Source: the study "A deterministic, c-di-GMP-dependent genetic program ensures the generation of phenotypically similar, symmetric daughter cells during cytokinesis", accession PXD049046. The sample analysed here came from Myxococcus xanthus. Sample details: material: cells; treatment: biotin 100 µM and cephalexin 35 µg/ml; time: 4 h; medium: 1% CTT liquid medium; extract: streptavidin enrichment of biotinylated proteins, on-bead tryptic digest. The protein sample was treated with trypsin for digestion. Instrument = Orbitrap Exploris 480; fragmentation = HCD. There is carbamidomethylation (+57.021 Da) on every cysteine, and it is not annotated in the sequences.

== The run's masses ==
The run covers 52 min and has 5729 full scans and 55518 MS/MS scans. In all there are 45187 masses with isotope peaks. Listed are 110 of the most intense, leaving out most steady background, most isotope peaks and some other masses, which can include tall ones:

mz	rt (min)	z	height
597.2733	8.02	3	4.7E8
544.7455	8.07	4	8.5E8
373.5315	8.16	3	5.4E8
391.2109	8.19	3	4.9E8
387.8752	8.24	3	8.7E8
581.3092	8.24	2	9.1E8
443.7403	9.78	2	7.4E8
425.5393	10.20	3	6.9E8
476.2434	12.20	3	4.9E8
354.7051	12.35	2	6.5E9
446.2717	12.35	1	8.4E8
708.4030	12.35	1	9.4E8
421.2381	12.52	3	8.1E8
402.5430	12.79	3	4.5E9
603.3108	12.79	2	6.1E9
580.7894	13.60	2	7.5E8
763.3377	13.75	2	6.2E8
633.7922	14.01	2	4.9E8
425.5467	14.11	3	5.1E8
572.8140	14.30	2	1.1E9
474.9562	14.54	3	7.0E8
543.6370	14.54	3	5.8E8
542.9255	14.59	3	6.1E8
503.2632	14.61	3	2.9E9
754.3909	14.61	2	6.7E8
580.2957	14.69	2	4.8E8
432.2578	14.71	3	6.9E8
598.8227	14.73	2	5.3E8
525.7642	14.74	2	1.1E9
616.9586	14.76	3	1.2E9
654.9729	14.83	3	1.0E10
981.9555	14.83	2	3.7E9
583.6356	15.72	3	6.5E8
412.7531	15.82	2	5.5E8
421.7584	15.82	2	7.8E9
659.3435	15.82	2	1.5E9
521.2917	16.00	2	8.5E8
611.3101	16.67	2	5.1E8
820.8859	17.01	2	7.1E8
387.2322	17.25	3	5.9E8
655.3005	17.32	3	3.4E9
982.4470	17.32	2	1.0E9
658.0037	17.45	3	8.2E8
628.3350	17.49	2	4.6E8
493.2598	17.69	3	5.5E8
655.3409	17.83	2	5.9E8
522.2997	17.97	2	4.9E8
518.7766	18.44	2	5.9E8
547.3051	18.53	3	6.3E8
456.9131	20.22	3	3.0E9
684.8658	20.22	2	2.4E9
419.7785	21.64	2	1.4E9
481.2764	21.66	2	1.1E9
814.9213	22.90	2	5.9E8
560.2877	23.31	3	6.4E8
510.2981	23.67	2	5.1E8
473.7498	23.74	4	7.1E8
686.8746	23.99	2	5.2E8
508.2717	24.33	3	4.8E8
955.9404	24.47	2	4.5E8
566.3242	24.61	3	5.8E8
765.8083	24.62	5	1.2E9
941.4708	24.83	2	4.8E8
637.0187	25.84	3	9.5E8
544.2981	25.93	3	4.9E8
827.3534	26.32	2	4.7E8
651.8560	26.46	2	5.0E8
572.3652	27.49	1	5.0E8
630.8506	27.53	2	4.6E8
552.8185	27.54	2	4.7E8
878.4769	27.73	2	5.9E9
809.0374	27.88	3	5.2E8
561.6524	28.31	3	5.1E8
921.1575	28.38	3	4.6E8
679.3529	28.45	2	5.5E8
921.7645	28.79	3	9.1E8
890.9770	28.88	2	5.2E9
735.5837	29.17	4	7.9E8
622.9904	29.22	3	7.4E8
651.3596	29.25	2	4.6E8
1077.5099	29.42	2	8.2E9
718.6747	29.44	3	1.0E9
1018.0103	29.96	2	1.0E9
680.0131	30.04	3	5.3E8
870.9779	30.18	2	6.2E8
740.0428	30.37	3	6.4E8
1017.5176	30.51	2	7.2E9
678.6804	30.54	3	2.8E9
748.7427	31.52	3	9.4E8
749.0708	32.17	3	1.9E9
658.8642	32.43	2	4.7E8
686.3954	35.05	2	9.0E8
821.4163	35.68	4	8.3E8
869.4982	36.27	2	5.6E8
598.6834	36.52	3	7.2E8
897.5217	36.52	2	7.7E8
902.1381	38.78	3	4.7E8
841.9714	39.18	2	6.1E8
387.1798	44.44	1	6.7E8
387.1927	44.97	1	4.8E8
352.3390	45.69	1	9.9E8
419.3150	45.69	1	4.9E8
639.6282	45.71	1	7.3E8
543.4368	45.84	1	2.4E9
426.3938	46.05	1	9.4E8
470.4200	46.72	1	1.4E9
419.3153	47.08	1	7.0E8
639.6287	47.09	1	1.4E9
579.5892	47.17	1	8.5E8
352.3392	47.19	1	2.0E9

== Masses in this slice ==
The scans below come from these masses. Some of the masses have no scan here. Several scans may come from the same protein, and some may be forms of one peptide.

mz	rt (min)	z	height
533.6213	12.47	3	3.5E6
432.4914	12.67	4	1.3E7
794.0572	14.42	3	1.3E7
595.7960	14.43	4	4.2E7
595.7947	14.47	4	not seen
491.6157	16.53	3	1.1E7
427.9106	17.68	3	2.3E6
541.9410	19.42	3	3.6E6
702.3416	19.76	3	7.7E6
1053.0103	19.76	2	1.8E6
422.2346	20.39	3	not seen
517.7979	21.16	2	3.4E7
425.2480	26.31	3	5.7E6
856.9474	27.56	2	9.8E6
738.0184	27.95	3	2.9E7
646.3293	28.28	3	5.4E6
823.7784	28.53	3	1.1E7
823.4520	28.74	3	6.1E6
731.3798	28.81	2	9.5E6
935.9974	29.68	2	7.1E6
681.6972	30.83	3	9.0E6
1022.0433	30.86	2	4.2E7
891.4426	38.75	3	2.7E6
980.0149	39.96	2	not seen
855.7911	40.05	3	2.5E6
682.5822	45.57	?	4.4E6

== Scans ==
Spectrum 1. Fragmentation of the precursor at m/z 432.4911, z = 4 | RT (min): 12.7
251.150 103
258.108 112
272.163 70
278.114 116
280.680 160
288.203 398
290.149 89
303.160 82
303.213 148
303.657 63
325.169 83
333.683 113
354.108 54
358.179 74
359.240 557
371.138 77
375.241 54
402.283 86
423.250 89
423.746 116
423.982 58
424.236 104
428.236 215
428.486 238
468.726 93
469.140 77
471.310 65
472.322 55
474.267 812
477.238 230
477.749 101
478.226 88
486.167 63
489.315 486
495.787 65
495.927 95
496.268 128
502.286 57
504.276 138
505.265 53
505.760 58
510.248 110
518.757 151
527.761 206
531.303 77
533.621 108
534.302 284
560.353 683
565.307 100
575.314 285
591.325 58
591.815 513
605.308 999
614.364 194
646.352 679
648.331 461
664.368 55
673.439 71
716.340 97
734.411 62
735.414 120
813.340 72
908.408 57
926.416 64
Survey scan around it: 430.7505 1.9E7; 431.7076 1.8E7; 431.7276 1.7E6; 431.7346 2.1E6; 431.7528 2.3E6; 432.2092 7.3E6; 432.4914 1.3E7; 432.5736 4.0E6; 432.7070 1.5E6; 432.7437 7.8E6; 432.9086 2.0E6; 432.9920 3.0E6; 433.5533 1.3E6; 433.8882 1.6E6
Marked peaks:
m/z 303.213: y2
m/z 402.283: y3
m/z 489.315: y4
m/z 560.353: y5
m/z 280.680: y5^2+
m/z 673.439: y6
m/z 495.787: y9^2+
m/z 531.303: y10^2+
m/z 495.927: y14^3+
m/z 533.621: y15^3+
m/z 333.683: b6^2+
m/z 477.238: b9^2+
m/z 527.761: b10^2+
m/z 272.163: y5-NH3^2+
m/z 325.169: b6-NH3^2+
m/z 468.726: b9-NH3^2+
m/z 518.757: b10-H2O^2+
m/z 428.236: precursor-NH3^4+
m/z 428.486: precursor-NH3^4+ M+1
Interpretation: KLASEHATDTIASVKR
Match confidence: 0.99

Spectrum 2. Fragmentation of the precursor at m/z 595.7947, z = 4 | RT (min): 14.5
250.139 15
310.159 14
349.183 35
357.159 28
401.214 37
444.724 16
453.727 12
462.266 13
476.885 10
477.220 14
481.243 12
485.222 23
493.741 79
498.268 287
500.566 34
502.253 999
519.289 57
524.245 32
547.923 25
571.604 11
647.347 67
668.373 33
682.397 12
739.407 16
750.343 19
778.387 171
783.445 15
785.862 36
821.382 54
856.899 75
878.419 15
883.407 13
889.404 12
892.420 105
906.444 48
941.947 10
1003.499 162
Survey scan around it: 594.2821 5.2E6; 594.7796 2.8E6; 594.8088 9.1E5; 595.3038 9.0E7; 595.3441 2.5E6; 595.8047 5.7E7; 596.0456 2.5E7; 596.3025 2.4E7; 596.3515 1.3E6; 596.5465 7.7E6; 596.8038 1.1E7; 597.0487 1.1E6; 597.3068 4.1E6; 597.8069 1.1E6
Marked peaks:
m/z 785.862: y14^2+
m/z 821.382: y15^2+
m/z 856.899: y16^2+
m/z 892.420: y17^2+
m/z 883.407: y17-H2O^2+
Interpretation: LPLMAAAAALAFWGCSSNSANTR
Match confidence: 0.60
Probably mixed in: SVPQMQGISSR/2 at m/z 595.30, with y3 349.183, y4 462.266, y5 519.289, y6 647.347, y7 778.387, y9 1003.499

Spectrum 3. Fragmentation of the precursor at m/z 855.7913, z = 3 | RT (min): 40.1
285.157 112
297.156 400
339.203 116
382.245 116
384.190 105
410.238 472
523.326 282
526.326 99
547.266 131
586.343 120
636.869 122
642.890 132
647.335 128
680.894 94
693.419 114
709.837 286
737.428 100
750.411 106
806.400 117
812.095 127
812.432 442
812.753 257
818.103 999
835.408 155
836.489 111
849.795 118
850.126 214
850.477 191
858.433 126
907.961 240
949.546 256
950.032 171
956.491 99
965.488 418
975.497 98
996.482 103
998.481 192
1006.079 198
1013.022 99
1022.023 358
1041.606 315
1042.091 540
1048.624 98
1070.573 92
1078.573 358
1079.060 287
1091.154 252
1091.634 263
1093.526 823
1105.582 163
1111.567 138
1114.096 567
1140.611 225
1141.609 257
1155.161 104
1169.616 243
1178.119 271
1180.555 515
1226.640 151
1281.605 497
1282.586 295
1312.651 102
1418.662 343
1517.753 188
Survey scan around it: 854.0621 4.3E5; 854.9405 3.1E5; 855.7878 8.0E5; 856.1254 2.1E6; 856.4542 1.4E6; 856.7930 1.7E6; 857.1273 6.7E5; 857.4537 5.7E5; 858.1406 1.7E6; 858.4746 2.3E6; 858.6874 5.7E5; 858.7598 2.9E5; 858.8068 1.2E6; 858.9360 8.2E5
Marked peaks:
m/z 996.482: y8
m/z 1093.526: y9
m/z 547.266: y9^2+
m/z 1180.555: y10
m/z 1281.605: y11
m/z 1418.662: y12
m/z 709.837: y12^2+
m/z 1517.753: y13
m/z 858.433: y15^2+
m/z 907.961: y16^2+
m/z 965.488: y17^2+
m/z 1022.023: y18^2+
m/z 1078.573: y19^2+
m/z 1114.096: y20^2+
m/z 1178.119: y21^2+
m/z 1226.640: y22^2+
m/z 818.103: y22^3+
m/z 339.203: b3
m/z 410.238: b4
m/z 523.326: b5
m/z 1048.624: b10
m/z 642.890: b12^2+
m/z 693.419: b13^2+
m/z 975.497: b18^2+
m/z 956.491: y17-H2O^2+
m/z 1013.022: y18-H2O^2+
m/z 1105.582: y20-NH3^2+
m/z 1169.616: y21-NH3^2+
m/z 382.245: a4
m/z 849.795: precursor-H2O^3+
m/z 850.126: precursor-NH3^3+
m/z 297.156: PQA internal
Interpretation: IPQALLDVVVVHTSPGCYAALWR
Match confidence: 0.99
Probably mixed in: NAVVNVLGENLAYVIYTSGSTGTPK/3 at m/z 856.45, with b3 285.157, y7 647.335, y10 998.481, y11 1111.567

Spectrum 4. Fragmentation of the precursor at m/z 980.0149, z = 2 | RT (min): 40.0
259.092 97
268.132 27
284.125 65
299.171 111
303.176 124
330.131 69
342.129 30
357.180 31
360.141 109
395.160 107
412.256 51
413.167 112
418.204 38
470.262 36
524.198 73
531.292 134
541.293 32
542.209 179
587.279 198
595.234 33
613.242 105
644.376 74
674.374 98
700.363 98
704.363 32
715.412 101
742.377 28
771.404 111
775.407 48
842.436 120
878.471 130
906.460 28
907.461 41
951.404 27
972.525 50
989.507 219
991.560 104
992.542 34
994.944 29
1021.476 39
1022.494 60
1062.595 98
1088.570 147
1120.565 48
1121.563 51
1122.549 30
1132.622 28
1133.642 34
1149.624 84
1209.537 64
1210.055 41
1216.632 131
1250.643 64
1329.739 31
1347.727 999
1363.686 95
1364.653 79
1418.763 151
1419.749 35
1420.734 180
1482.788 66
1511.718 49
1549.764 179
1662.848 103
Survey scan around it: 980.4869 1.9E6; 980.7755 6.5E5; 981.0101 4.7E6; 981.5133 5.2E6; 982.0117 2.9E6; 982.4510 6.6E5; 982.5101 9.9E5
Marked peaks: no assignments
Interpretation: no confident match
A peptide near this m/z would explain some peaks: NALLEGFQVFAALPDEAR/2 at m/z 981.01, with b3 299.171, b4 412.256, y5 587.279, y6 700.363, y7 771.404, y8 842.436, y9 989.507, y10 1088.570, y11 1216.632, y14 1549.764, y15 1662.848

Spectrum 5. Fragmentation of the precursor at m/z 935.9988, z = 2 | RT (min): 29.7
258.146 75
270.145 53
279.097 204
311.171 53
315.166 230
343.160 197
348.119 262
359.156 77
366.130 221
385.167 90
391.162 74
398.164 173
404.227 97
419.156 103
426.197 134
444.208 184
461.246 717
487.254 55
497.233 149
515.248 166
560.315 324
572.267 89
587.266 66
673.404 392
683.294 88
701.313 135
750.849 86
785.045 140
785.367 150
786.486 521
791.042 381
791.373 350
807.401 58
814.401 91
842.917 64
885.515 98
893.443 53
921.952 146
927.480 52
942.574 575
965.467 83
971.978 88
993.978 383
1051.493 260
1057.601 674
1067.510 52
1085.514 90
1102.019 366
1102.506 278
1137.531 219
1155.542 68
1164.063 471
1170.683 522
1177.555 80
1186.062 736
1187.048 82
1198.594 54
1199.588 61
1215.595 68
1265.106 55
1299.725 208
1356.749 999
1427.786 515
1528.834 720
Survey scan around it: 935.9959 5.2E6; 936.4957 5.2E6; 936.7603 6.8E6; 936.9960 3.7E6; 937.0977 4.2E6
Marked peaks:
m/z 404.227: y4
m/z 461.246: y5
m/z 560.315: y6
m/z 673.404: y7
m/z 786.486: y8
m/z 942.574: y10
m/z 1057.601: y11
m/z 1170.683: y12
m/z 1299.725: y13
m/z 1356.749: y14
m/z 1427.786: y15
m/z 1528.834: y16
m/z 343.160: b4
m/z 444.208: b5
m/z 515.248: b6
m/z 572.267: b7
m/z 701.313: b8
m/z 814.401: b9
m/z 1085.514: b12
m/z 1198.594: b13
m/z 426.197: b5-H2O
m/z 497.233: b6-H2O
m/z 683.294: b8-H2O
m/z 1067.510: b12-H2O
m/z 315.166: a4
m/z 487.254: a6
m/z 927.480: precursor-NH3^2+
m/z 258.146: GVT internal
m/z 359.156: TAGE internal
m/z 1199.588: b13 M+1
Interpretation: DAGVTAGELDGVILVGGATR
Match confidence: 0.99

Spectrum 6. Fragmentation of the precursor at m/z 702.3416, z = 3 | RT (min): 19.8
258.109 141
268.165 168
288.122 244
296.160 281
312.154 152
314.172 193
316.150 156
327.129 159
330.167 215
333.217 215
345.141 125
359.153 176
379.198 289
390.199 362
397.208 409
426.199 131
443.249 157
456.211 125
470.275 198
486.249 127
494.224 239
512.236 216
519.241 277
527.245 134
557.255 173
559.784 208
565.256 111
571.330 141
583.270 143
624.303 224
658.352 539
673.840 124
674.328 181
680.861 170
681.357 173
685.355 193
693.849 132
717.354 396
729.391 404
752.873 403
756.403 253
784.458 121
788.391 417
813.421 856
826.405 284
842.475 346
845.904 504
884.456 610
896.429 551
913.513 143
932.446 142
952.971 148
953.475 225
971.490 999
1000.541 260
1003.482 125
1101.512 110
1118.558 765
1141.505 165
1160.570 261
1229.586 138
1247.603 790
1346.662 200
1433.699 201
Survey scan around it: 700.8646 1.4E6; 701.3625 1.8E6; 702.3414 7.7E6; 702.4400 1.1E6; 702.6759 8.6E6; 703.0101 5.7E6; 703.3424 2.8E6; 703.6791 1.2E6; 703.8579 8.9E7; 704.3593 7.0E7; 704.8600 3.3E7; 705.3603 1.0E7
Marked peaks:
m/z 333.217: y3
m/z 470.275: y4
m/z 756.403: y7
m/z 813.421: y8
m/z 884.456: y9
m/z 971.490: y10
m/z 486.249: y10^2+
m/z 1118.558: y11
m/z 559.784: y11^2+
m/z 1247.603: y12
m/z 624.303: y12^2+
m/z 1346.662: y13
m/z 673.840: y13^2+
m/z 1433.699: y14
m/z 717.354: y14^2+
m/z 752.873: y15^2+
m/z 788.391: y16^2+
m/z 845.904: y17^2+
m/z 896.429: y18^2+
m/z 952.971: y19^2+
m/z 314.172: b3
m/z 953.475: y10-H2O
m/z 1229.586: y12-H2O
m/z 296.160: b3-H2O
m/z 397.208: b4-H2O
m/z 512.236: b5-H2O
m/z 583.270: b6-H2O
m/z 258.109: DAA internal
m/z 312.154: LTD-H2O internal
m/z 316.150: SVE internal
m/z 330.167: LTD internal
m/z 345.141: DAAS internal
m/z 359.153: TDAA internal
Interpretation: EALTDAASVEFSAGGQTHSVK
Match confidence: 0.99

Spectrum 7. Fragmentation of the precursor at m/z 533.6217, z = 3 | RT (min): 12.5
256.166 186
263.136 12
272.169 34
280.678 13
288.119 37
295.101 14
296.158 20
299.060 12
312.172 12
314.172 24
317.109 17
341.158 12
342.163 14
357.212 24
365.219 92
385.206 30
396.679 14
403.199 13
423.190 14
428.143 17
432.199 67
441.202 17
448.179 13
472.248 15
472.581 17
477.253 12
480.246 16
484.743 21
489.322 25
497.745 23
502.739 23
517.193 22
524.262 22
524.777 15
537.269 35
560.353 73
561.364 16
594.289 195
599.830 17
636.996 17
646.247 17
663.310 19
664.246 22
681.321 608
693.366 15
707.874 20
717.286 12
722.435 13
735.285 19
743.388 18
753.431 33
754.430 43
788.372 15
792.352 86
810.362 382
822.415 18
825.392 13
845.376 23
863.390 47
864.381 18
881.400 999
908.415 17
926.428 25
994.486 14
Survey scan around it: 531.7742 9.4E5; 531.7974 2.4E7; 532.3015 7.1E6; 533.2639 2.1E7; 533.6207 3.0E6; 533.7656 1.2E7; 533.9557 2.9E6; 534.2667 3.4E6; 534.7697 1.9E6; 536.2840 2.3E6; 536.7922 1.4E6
Relative to scan 1, this peptide measures about 128.09 Da lighter. Recurring here: scan 1's y4, y5 and y5^2+.
Marked peaks:
m/z 489.322: y4
m/z 560.353: y5
m/z 280.678: y5^2+
m/z 599.830: y11^2+
m/z 707.874: y13^2+
m/z 472.248: y13^3+
m/z 743.388: y14^2+
m/z 926.428: b9
m/z 272.169: y5-NH3^2+
m/z 908.415: b9-H2O
m/z 472.581: y13^3+ M+1
Interpretation: LASEHATDTIASVKR
Match confidence: 0.90
Probably mixed in: ALAESGGDFAK/2 at m/z 533.26, with b3 256.166, y3 365.219, y4 480.246, y5 537.269, y6 594.289, y7 681.321, y8 810.362, y9 881.400, y10 994.486

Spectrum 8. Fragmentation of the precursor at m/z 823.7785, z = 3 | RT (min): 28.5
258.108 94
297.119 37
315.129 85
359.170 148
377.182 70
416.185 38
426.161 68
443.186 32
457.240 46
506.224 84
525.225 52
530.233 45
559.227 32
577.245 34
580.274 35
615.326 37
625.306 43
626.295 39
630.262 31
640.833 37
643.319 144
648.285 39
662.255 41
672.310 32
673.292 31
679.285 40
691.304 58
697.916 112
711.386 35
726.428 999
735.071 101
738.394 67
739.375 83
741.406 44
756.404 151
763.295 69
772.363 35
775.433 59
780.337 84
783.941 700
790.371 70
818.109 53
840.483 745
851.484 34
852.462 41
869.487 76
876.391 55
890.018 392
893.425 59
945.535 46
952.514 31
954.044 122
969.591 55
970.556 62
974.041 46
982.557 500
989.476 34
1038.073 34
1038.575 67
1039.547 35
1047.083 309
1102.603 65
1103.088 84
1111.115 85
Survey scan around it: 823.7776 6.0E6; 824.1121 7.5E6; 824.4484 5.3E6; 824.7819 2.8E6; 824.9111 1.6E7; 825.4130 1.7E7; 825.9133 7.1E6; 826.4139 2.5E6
Marked peaks:
m/z 969.591: y9
m/z 697.916: y13^2+
m/z 726.428: y14^2+
m/z 783.941: y15^2+
m/z 840.483: y16^2+
m/z 890.018: y17^2+
m/z 954.044: y18^2+
m/z 982.557: y19^2+
m/z 1047.083: y20^2+
m/z 1111.115: y21^2+
m/z 377.182: b3
m/z 506.224: b4
m/z 691.304: b6
m/z 790.371: b7
m/z 775.433: y15-NH3^2+
m/z 945.535: y18-NH3^2+
m/z 974.041: y19-NH3^2+
m/z 1038.073: y20-H2O^2+
m/z 1038.575: y20-NH3^2+
m/z 1102.603: y21-NH3^2+
m/z 359.170: b3-H2O
m/z 673.292: b6-H2O
m/z 772.363: b7-H2O
m/z 818.109: precursor-NH3^3+
m/z 258.108: QE internal
m/z 297.119: QEG-H2O internal
m/z 315.129: QEG internal
m/z 443.186: QEGQ internal
Interpretation: FTQEGQVLN(+0.98)GPATRPLAAFPVVR
Match confidence: 0.90

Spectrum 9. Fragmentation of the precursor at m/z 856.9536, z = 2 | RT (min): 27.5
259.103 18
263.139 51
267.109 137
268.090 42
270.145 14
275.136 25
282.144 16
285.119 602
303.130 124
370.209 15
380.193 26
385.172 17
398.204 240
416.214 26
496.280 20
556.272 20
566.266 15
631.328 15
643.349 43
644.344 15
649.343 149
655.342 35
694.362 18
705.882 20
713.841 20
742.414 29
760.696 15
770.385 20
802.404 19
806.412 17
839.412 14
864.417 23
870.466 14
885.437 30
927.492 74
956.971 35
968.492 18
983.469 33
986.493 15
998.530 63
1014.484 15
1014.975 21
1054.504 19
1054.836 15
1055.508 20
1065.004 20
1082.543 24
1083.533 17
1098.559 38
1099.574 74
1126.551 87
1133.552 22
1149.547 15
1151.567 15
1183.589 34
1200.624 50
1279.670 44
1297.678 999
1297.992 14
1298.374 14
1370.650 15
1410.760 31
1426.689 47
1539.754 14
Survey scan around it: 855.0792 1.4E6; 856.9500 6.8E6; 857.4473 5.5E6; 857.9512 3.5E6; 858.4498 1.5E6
Marked peaks:
m/z 496.280: y4
m/z 643.349: y5
m/z 742.414: y6
m/z 870.466: y7
m/z 927.492: y8
m/z 998.530: y9
m/z 1099.574: y10
m/z 1200.624: y11
m/z 1297.678: y12
m/z 649.343: y12^2+
m/z 1410.760: y13
m/z 705.882: y13^2+
m/z 303.130: b3
m/z 416.214: b4
m/z 1082.543: y10-NH3
m/z 1183.589: y11-NH3
m/z 1279.670: y12-H2O
m/z 285.119: b3-H2O
m/z 398.204: b4-H2O
m/z 275.136: a3
m/z 556.272: PTTAGQ internal
Interpretation: NSTIPTTAGQVFTTFK
Match confidence: 0.90

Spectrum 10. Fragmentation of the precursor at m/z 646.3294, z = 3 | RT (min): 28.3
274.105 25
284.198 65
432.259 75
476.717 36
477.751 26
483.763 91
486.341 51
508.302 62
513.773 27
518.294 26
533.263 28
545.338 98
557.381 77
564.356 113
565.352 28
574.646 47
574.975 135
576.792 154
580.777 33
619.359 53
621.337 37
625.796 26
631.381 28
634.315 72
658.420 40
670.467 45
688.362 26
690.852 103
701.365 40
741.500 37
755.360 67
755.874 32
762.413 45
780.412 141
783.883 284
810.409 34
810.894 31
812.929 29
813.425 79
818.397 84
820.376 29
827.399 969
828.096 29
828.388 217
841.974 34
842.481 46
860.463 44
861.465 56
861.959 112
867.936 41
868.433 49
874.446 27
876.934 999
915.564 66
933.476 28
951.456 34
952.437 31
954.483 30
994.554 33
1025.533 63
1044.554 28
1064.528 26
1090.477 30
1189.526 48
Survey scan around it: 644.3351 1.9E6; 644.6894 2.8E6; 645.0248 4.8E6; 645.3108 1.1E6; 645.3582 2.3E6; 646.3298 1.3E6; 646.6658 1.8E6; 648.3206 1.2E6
Marked peaks:
m/z 564.356: y4
m/z 810.409: y6
m/z 483.763: y7^2+
m/z 576.792: y9^2+
m/z 634.315: y10^2+
m/z 690.852: y11^2+
m/z 783.883: y13^2+
m/z 827.399: y14^2+
m/z 876.934: y15^2+
m/z 933.476: y16^2+
m/z 284.198: b3
m/z 1064.528: y8-NH3
m/z 625.796: y10-NH3^2+
m/z 818.397: y14-H2O^2+
m/z 867.936: y15-H2O^2+
m/z 274.105: SGE internal
m/z 868.433: y15-H2O^2+ M+1
Interpretation: AIVSGELDADRMDYLLR
Match confidence: 0.99

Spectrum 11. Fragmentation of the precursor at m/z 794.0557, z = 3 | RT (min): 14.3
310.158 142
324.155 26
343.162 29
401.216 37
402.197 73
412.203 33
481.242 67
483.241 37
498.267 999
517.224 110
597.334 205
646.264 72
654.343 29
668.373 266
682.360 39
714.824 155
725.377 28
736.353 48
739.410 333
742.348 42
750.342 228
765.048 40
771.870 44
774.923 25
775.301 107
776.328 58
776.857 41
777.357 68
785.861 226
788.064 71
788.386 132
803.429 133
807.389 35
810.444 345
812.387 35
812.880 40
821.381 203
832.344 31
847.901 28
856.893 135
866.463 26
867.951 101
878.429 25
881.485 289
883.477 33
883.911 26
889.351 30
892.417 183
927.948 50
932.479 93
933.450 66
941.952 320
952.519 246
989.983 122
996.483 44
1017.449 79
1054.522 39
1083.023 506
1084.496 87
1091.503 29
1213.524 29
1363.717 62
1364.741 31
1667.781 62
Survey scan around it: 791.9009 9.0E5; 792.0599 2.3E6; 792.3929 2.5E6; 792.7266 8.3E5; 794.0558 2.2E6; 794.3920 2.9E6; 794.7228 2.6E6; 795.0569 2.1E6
Marked peaks:
m/z 785.861: y14^2+
m/z 821.381: y15^2+
m/z 856.893: y16^2+
m/z 892.417: y17^2+
m/z 927.948: y18^2+
m/z 597.334: b6
m/z 668.373: b7
m/z 739.410: b8
m/z 810.444: b9
m/z 776.857: y14-H2O^2+
m/z 777.357: y14-NH3^2+
m/z 847.901: y16-H2O^2+
m/z 883.911: y17-NH3^2+
m/z 788.064: precursor-H2O^3+
m/z 788.386: precursor-NH3^3+
Interpretation: LPLMAAAAALAFWGCSSNSANTR
Match confidence: 0.60

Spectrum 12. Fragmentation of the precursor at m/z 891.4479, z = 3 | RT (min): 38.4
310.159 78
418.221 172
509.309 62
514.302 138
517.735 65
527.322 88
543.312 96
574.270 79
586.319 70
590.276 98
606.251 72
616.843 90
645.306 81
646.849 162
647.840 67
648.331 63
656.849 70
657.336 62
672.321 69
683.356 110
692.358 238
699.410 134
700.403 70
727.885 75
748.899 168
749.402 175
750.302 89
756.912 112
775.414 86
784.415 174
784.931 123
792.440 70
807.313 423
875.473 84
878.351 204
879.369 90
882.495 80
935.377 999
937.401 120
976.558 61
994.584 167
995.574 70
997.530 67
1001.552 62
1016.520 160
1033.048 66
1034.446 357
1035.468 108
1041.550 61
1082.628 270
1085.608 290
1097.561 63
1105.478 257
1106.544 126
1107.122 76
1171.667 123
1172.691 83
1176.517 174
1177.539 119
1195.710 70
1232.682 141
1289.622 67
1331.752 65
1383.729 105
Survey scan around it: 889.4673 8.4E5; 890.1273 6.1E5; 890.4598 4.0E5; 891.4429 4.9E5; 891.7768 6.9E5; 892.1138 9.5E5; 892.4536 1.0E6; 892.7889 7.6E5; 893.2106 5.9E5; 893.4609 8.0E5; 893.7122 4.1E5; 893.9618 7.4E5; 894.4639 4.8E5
Marked peaks:
m/z 418.221: y3
m/z 590.276: y5
m/z 750.302: y6
m/z 807.313: y7
m/z 878.351: y8
m/z 935.377: y9
m/z 1034.446: y10
m/z 517.735: y10^2+
m/z 1105.478: y11
m/z 1176.517: y12
m/z 1289.622: y13
m/z 645.306: y13^2+
m/z 527.322: b6
m/z 994.584: b8
m/z 656.849: b11^2+
m/z 1383.729: b12
m/z 692.358: b12^2+
m/z 748.899: b13^2+
m/z 784.415: b14^2+
m/z 672.321: y14-NH3^2+
m/z 509.309: b6-H2O
m/z 976.558: b8-H2O
m/z 647.840: b11-H2O^2+
m/z 648.331: b11-NH3^2+
m/z 683.356: b12-H2O^2+
m/z 775.414: b14-H2O^2+
m/z 749.402: b13^2+ M+1
Interpretation: AALGTLLK(+226.08)GTCALAAVGAGCGDGWR
Match confidence: 0.90

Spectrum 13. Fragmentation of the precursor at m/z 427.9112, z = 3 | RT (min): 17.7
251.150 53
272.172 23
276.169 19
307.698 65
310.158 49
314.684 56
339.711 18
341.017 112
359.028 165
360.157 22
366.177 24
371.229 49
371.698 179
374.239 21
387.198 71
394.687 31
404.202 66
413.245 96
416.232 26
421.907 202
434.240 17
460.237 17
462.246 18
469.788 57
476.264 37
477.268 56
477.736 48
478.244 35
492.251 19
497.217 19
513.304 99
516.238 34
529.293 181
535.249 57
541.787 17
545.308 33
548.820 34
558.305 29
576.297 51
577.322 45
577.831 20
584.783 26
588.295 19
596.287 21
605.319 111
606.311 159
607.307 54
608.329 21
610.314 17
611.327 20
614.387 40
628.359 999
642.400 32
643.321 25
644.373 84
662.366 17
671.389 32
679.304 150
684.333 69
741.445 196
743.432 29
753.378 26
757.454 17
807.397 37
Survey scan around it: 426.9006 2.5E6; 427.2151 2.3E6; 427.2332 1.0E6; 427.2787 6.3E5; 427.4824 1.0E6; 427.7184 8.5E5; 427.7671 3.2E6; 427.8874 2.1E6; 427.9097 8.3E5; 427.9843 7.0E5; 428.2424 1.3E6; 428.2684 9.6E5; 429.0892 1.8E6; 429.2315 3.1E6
Marked peaks:
m/z 272.172: y2
m/z 339.711: y5^2+
m/z 413.245: y6^2+
m/z 469.788: y7^2+
m/z 513.304: y8^2+
m/z 548.820: y9^2+
m/z 421.907: precursor-H2O^3+
Interpretation: QGASLFIHRPR
Match confidence: 0.90

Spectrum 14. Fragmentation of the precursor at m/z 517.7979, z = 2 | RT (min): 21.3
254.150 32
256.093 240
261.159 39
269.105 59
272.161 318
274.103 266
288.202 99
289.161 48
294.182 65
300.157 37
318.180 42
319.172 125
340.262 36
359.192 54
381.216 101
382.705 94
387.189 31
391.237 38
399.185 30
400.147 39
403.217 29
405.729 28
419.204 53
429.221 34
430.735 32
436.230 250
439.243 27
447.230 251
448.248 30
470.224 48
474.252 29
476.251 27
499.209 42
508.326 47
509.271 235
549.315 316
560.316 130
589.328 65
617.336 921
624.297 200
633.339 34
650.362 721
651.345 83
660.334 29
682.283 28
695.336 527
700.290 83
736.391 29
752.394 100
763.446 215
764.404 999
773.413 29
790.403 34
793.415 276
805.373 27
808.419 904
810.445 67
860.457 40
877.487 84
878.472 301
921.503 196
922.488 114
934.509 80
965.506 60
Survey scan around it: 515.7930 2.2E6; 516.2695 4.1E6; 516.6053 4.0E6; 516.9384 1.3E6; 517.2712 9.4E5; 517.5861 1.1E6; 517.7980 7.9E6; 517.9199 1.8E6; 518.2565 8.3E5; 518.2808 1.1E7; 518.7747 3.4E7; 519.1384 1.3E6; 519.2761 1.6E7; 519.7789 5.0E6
Marked peaks:
m/z 294.182: y2
m/z 381.216: y3
m/z 509.271: y5
m/z 624.297: y6
m/z 695.336: y7
m/z 808.419: y8
m/z 921.503: y9
m/z 340.262: b3
m/z 790.403: y8-H2O
m/z 300.157: IAD internal
Interpretation: ILIADGASFK
Match confidence: 0.99
Probably mixed in: TGLFGIQGSR/2 at m/z 518.28, with b3 272.161, y3 319.172, y4 447.230, b5 476.251, y5 560.316, y6 617.336, y7 764.404, y8 877.487, y9 934.509

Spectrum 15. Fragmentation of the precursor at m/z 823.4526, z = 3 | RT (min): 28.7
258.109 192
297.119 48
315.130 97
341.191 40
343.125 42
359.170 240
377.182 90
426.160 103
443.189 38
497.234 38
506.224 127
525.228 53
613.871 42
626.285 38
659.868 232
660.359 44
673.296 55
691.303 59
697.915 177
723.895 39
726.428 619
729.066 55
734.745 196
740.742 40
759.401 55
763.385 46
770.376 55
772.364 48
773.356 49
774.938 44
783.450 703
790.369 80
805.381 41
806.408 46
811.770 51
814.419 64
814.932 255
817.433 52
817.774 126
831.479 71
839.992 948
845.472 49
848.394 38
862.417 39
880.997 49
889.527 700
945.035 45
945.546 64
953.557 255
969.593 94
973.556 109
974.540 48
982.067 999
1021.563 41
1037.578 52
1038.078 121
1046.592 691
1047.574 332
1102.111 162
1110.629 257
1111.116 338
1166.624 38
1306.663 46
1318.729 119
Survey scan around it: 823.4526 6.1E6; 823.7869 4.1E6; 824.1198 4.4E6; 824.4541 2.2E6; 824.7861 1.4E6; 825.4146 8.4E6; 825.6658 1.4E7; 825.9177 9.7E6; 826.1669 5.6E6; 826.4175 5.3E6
Compared with scan 8, the neutral mass is about 0.98 Da lighter. Shared peaks include that scan's b3, b4, b6, b7, y9, y13^2+ and y14^2+. Moved by the same mass, divided by the ion's charge: that scan's y15^2+ to 783.450, y16^2+ to 839.992, y17^2+ to 889.527, y18^2+ to 953.557, y19^2+ to 982.067.
Marked peaks:
m/z 969.593: y9
m/z 613.871: y11^2+
m/z 697.915: y13^2+
m/z 726.428: y14^2+
m/z 783.450: y15^2+
m/z 839.992: y16^2+
m/z 889.527: y17^2+
m/z 953.557: y18^2+
m/z 982.067: y19^2+
m/z 1046.592: y20^2+
m/z 1110.629: y21^2+
m/z 740.742: y21^3+
m/z 377.182: b3
m/z 506.224: b4
m/z 691.303: b6
m/z 790.369: b7
m/z 774.938: y15-NH3^2+
m/z 831.479: y16-NH3^2+
m/z 945.035: y18-NH3^2+
m/z 973.556: y19-NH3^2+
m/z 1037.578: y20-H2O^2+
m/z 1038.078: y20-NH3^2+
m/z 1102.111: y21-NH3^2+
m/z 359.170: b3-H2O
m/z 673.296: b6-H2O
m/z 772.364: b7-H2O
m/z 773.356: b7-NH3
m/z 817.774: precursor-NH3^3+
m/z 258.109: QE internal
m/z 297.119: QEG-H2O internal
m/z 315.130: QEG internal
m/z 443.189: QEGQ internal
Interpretation: FTQEGQVLNGPATRPLAAFPVVR
Match confidence: 0.99

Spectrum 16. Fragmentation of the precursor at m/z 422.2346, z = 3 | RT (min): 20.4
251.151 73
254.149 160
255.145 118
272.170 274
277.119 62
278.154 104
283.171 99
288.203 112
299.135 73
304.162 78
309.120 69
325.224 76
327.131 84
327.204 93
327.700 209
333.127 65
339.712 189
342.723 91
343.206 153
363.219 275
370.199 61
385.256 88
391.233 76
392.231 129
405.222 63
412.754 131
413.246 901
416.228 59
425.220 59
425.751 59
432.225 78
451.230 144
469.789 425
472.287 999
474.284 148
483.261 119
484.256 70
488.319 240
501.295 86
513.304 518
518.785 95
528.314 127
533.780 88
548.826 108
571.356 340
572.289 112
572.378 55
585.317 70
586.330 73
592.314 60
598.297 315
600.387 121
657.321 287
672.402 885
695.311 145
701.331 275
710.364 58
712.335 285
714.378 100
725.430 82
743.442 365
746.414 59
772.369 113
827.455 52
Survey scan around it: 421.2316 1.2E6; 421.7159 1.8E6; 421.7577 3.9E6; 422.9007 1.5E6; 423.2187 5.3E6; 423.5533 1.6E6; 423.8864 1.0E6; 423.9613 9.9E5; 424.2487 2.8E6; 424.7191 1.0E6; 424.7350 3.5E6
Compared with scan 13, this peptide measures about 17.03 Da lighter. The peaks in common include that scan's y2, y5^2+, y6^2+, y7^2+, y8^2+ and y9^2+.
Marked peaks:
m/z 272.170: y2
m/z 283.171: y4^2+
m/z 339.712: y5^2+
m/z 413.246: y6^2+
m/z 469.789: y7^2+
m/z 513.304: y8^2+
m/z 548.826: y9^2+
m/z 327.131: b4
m/z 255.145: y2-NH3
m/z 309.120: b4-H2O
m/z 299.135: a4
m/z 416.228: precursor-H2O^3+
Interpretation: (-17.03)-QGASLFIHRPR
Match confidence: 0.99

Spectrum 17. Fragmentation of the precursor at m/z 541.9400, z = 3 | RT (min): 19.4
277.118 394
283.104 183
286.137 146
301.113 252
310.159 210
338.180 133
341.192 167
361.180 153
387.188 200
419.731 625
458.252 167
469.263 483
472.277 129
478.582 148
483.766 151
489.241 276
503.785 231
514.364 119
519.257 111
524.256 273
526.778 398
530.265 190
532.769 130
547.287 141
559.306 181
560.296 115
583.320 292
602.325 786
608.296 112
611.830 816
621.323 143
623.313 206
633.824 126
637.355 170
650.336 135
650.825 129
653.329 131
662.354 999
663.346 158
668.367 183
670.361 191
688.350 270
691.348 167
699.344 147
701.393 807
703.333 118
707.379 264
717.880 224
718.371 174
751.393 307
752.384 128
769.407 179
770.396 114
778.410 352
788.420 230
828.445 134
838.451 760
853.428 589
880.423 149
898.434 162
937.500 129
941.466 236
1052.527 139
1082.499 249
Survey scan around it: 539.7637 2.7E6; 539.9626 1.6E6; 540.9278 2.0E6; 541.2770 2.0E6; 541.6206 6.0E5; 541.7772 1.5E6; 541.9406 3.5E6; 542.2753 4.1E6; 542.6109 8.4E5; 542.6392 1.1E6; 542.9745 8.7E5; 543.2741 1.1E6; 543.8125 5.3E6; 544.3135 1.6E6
Marked peaks:
m/z 361.180: y3
m/z 489.241: y4
m/z 602.325: y5
m/z 701.393: y6
m/z 838.451: y7
m/z 419.731: y7^2+
m/z 469.263: y8^2+
m/z 526.778: y9^2+
m/z 583.320: y10^2+
m/z 611.830: y11^2+
m/z 662.354: y12^2+
m/z 301.113: b3
m/z 283.104: b3-H2O
m/z 623.313: b12-H2O^2+
m/z 286.137: GLD internal
m/z 387.188: TGLD internal
Interpretation: DGQTGLDVHVLQGER
Match confidence: 0.99

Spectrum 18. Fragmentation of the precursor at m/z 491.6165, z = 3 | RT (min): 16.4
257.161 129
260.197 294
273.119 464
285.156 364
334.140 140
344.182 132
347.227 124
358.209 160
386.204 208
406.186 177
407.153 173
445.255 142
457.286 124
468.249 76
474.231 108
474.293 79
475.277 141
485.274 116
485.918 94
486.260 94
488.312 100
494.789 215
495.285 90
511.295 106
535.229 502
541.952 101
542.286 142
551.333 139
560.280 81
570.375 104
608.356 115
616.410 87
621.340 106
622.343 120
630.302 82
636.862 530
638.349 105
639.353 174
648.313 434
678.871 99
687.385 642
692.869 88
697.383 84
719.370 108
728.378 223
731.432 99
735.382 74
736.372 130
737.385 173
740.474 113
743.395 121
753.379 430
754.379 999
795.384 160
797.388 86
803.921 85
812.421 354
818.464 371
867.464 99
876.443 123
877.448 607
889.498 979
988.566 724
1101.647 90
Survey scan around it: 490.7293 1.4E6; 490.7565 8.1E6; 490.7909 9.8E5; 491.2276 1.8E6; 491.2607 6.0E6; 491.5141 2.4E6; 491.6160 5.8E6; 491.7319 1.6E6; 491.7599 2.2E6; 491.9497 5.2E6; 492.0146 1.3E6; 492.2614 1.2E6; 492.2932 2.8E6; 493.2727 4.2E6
Marked peaks:
m/z 260.197: y2
m/z 488.312: y4
m/z 616.410: y5
m/z 731.432: y6
m/z 818.464: y7
m/z 889.498: y8
m/z 445.255: y8^2+
m/z 988.566: y9
m/z 494.789: y9^2+
m/z 1101.647: y10
m/z 551.333: y10^2+
m/z 608.356: y11^2+
m/z 636.862: y12^2+
m/z 687.385: y13^2+
m/z 485.274: b5
m/z 678.871: y13-NH3^2+
m/z 468.249: b5-NH3
m/z 638.349: b7-NH3
m/z 273.119: TGN internal
m/z 285.156: GNI internal
m/z 386.204: TGNI internal
Interpretation: VTGNIVASDKVELK
Match confidence: 0.99

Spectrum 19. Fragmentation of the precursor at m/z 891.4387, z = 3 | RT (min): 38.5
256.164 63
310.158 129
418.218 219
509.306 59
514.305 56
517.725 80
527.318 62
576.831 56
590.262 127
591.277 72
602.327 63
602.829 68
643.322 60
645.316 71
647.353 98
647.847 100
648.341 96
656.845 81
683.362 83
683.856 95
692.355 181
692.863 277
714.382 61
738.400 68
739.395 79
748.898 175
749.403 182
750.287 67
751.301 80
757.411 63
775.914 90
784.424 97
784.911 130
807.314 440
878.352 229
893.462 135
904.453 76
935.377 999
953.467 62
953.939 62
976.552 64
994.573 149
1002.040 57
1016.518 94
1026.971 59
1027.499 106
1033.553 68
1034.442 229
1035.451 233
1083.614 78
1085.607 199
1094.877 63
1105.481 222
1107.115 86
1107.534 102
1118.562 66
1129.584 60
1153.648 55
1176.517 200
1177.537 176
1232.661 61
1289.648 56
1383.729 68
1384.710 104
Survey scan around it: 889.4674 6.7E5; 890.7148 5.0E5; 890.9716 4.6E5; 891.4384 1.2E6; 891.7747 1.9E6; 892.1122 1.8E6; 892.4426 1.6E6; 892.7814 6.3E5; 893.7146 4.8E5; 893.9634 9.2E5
Same precursor as scan 12 and at about the same time. Recurring here: scan 12's y6, y7, y8, y9, y10, y10^2+, y11 and y12.
Marked peaks:
m/z 418.218: y3
m/z 590.262: y5
m/z 750.287: y6
m/z 807.314: y7
m/z 878.352: y8
m/z 935.377: y9
m/z 1034.442: y10
m/z 517.725: y10^2+
m/z 1105.481: y11
m/z 1176.517: y12
m/z 256.164: b3
m/z 527.318: b6
m/z 994.573: b8
m/z 576.831: b10^2+
m/z 656.845: b11^2+
m/z 1383.729: b12
m/z 692.355: b12^2+
m/z 748.898: b13^2+
m/z 784.424: b14^2+
m/z 509.306: b6-H2O
m/z 976.552: b8-H2O
m/z 683.362: b12-H2O^2+
m/z 683.856: b12-NH3^2+
m/z 775.914: b14-NH3^2+
m/z 692.863: b12^2+ M+1
m/z 749.403: b13^2+ M+1
m/z 1035.451: y10 M+1
Interpretation: AALGTLLK(+226.08)GTCALAAVGAGCGDGWR
Match confidence: 0.90

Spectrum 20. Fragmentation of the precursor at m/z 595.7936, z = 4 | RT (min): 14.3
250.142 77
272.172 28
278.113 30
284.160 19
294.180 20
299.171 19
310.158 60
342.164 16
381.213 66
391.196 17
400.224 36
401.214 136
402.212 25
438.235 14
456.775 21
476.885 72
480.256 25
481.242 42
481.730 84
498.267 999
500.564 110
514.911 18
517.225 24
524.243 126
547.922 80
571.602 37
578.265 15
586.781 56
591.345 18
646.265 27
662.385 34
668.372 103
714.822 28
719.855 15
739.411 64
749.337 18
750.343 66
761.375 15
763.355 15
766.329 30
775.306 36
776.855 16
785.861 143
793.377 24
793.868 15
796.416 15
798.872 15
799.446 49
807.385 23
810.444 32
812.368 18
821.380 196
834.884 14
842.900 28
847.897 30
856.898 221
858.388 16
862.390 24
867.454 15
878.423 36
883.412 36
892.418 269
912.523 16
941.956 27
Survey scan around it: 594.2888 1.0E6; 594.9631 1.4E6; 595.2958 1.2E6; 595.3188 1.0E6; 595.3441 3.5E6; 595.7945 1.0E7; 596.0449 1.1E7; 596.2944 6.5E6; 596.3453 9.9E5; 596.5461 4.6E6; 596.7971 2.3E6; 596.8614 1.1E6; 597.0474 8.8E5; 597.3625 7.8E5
Marked peaks:
m/z 785.861: y14^2+
m/z 821.380: y15^2+
m/z 856.898: y16^2+
m/z 892.418: y17^2+
m/z 776.855: y14-H2O^2+
m/z 812.368: y15-H2O^2+
m/z 847.897: y16-H2O^2+
m/z 883.412: y17-H2O^2+
Interpretation: LPLMAAAAALAFWGCSSNSANTR
Match confidence: 0.60
Probably mixed in: NYLHATTLTR/2 at m/z 595.32, with b2 278.113, b3 391.196, y5 591.345, y6 662.385, y7 799.446

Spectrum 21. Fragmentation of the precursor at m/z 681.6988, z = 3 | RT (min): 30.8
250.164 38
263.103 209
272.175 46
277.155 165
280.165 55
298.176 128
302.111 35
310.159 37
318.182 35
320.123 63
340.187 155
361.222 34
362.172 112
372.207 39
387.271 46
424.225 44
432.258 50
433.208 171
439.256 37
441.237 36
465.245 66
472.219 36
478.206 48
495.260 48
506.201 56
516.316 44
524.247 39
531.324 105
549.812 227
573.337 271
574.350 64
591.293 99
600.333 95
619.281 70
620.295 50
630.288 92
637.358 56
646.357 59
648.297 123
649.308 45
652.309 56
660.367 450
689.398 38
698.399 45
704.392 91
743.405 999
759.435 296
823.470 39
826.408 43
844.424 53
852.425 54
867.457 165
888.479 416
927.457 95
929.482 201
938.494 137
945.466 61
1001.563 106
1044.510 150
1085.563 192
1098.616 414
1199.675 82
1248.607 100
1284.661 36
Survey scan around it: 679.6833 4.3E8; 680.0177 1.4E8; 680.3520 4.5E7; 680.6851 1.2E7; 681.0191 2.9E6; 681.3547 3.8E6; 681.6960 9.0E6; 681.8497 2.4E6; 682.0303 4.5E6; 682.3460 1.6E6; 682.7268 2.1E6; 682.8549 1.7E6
Marked peaks:
m/z 387.271: y3
m/z 516.316: y4
m/z 573.337: y5
m/z 660.367: y6
m/z 759.435: y7
m/z 888.479: y8
m/z 1001.563: y9
m/z 1098.616: y10
m/z 549.812: y10^2+
m/z 1199.675: y11
m/z 600.333: y11^2+
m/z 698.399: y13^2+
m/z 263.103: b2
m/z 362.172: b3
m/z 433.208: b4
m/z 648.297: b7
m/z 844.424: b9
m/z 945.466: b10
m/z 1284.661: b13
m/z 689.398: y13-H2O^2+
m/z 472.219: b5-H2O
m/z 630.288: b7-H2O
m/z 826.408: b9-H2O
m/z 927.457: b10-H2O
m/z 280.165: TPV-H2O internal
m/z 298.176: TPV internal
m/z 340.187: PIE internal
m/z 439.256: PIEV internal
m/z 441.237: TPIE internal
m/z 637.358: PVTPIE internal
Interpretation: FDVAGGTPVTPIEVSGEVLR
Match confidence: 0.99
Probably mixed in: IGFDWPDVASVR/2 at m/z 681.34, with b3 318.182, y3 361.222, y4 432.258, y5 531.324, y6 646.357, y7 743.405, y8 929.482, y9 1044.510, y11 1248.607

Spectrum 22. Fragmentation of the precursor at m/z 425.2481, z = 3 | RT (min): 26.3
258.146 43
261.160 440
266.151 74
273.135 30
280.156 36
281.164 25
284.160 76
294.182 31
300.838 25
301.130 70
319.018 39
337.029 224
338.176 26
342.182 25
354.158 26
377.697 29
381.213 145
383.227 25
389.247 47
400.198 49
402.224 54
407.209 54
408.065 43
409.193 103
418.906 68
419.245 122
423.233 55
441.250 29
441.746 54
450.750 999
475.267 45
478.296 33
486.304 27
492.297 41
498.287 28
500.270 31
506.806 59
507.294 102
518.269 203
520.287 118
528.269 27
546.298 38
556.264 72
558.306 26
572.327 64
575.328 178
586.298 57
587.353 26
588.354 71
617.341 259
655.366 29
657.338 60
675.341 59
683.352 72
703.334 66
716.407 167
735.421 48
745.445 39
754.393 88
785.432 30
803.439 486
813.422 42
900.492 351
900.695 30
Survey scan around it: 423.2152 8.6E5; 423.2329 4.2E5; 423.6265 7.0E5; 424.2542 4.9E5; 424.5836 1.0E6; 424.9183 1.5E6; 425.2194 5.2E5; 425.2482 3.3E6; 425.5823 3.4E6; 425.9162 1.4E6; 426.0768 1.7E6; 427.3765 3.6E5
Marked peaks:
m/z 381.213: y3
m/z 518.269: y4
m/z 617.341: y5
m/z 716.407: y6
m/z 803.439: y7
m/z 402.224: y7^2+
m/z 900.492: y8
m/z 450.750: y8^2+
m/z 300.838: y8^3+
m/z 507.294: y9^2+
m/z 261.160: b2
m/z 785.432: y7-H2O
m/z 441.746: y8-H2O^2+
m/z 498.287: y9-H2O^2+
m/z 419.245: precursor-H2O^3+
m/z 266.151: PSV-H2O internal
m/z 273.135: HY-CO internal
m/z 284.160: PSV internal
m/z 301.130: HY internal
m/z 383.227: PSVV internal
m/z 400.198: VHY internal
m/z 423.233: SVVH internal
m/z 520.287: PSVVH internal
m/z 683.352: PSVVHY internal
Interpretation: LFLPSVVHYAK
Match confidence: 0.99

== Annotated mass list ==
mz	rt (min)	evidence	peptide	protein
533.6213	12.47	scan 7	LASEHATDTIASVKR	hscA
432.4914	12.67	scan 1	KLASEHATDTIASVKR	hscA
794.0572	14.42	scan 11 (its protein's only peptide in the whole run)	LPLMAAAAALAFWGCSSNSANTR (uncertain)	Lipoprotein (A0AAE6G686), if the peptide is right (rests on one peptide)
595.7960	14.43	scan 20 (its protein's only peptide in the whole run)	LPLMAAAAALAFWGCSSNSANTR (uncertain)	Lipoprotein (A0AAE6G686), if the peptide is right (rests on one peptide)
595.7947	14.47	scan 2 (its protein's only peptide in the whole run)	LPLMAAAAALAFWGCSSNSANTR (uncertain)	Lipoprotein (A0AAE6G686), if the peptide is right (rests on one peptide)
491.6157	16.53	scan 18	VTGNIVASDKVELK	bacO
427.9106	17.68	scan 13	QGASLFIHRPR	Iron-sulfur cluster-binding protein, Rieske family (Q1CY29)
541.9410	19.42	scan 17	DGQTGLDVHVLQGER	hscA
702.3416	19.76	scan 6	EALTDAASVEFSAGGQTHSVK	hscA
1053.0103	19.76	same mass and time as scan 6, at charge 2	EALTDAASVEFSAGGQTHSVK	hscA
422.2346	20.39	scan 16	(-17.03)-QGASLFIHRPR	Iron-sulfur cluster-binding protein, Rieske family (Q1CY29)
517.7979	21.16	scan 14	ILIADGASFK	bacO
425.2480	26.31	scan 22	LFLPSVVHYAK	hscA
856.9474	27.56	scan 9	NSTIPTTAGQVFTTFK	hscA
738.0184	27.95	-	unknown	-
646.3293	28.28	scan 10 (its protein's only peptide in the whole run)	AIVSGELDADRMDYLLR	Phosphohydrolase (A0AAE6G4M0) (rests on one peptide)
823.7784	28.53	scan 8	FTQEGQVLN(+0.98)GPATRPLAAFPVVR	Iron-sulfur cluster-binding protein, Rieske family (Q1CY29)
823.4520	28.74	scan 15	FTQEGQVLNGPATRPLAAFPVVR	Iron-sulfur cluster-binding protein, Rieske family (Q1CY29)
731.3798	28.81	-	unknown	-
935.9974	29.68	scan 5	DAGVTAGELDGVILVGGATR	hscA
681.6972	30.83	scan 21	FDVAGGTPVTPIEVSGEVLR	hscA
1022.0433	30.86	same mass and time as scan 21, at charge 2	FDVAGGTPVTPIEVSGEVLR	hscA
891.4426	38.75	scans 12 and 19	AALGTLLK(+226.08)GTCALAAVGAGCGDGWR	Iron-sulfur cluster-binding protein, Rieske family (Q1CY29)
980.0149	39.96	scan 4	unknown	-
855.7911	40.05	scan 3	IPQALLDVVVVHTSPGCYAALWR	Iron-sulfur cluster-binding protein, Rieske family (Q1CY29)
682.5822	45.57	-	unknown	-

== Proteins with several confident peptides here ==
- Scans 1, 5, 6, 7, 9, 17, 21 and 22: 8 peptides of Chaperone protein HscA homolog (hscA, Q1D2G2). These scans cover residues 50-60, 72-87, 115-134, 275-295, 320-339 and 411-441 of its 615 residues.
- Scans 3, 8, 12, 13, 15, 16 and 19: 4 peptides of Iron-sulfur cluster-binding protein, Rieske family (MXAN_6572, Q1CY29). These scans cover residues 5-29, 81-103 and 130-163 of its 163 residues.
- Scans 14 and 18: 2 peptides of Bactofilin BacO (bacO, Q1D3H1). These scans cover residues 80-93 and 107-116 of its 126 residues.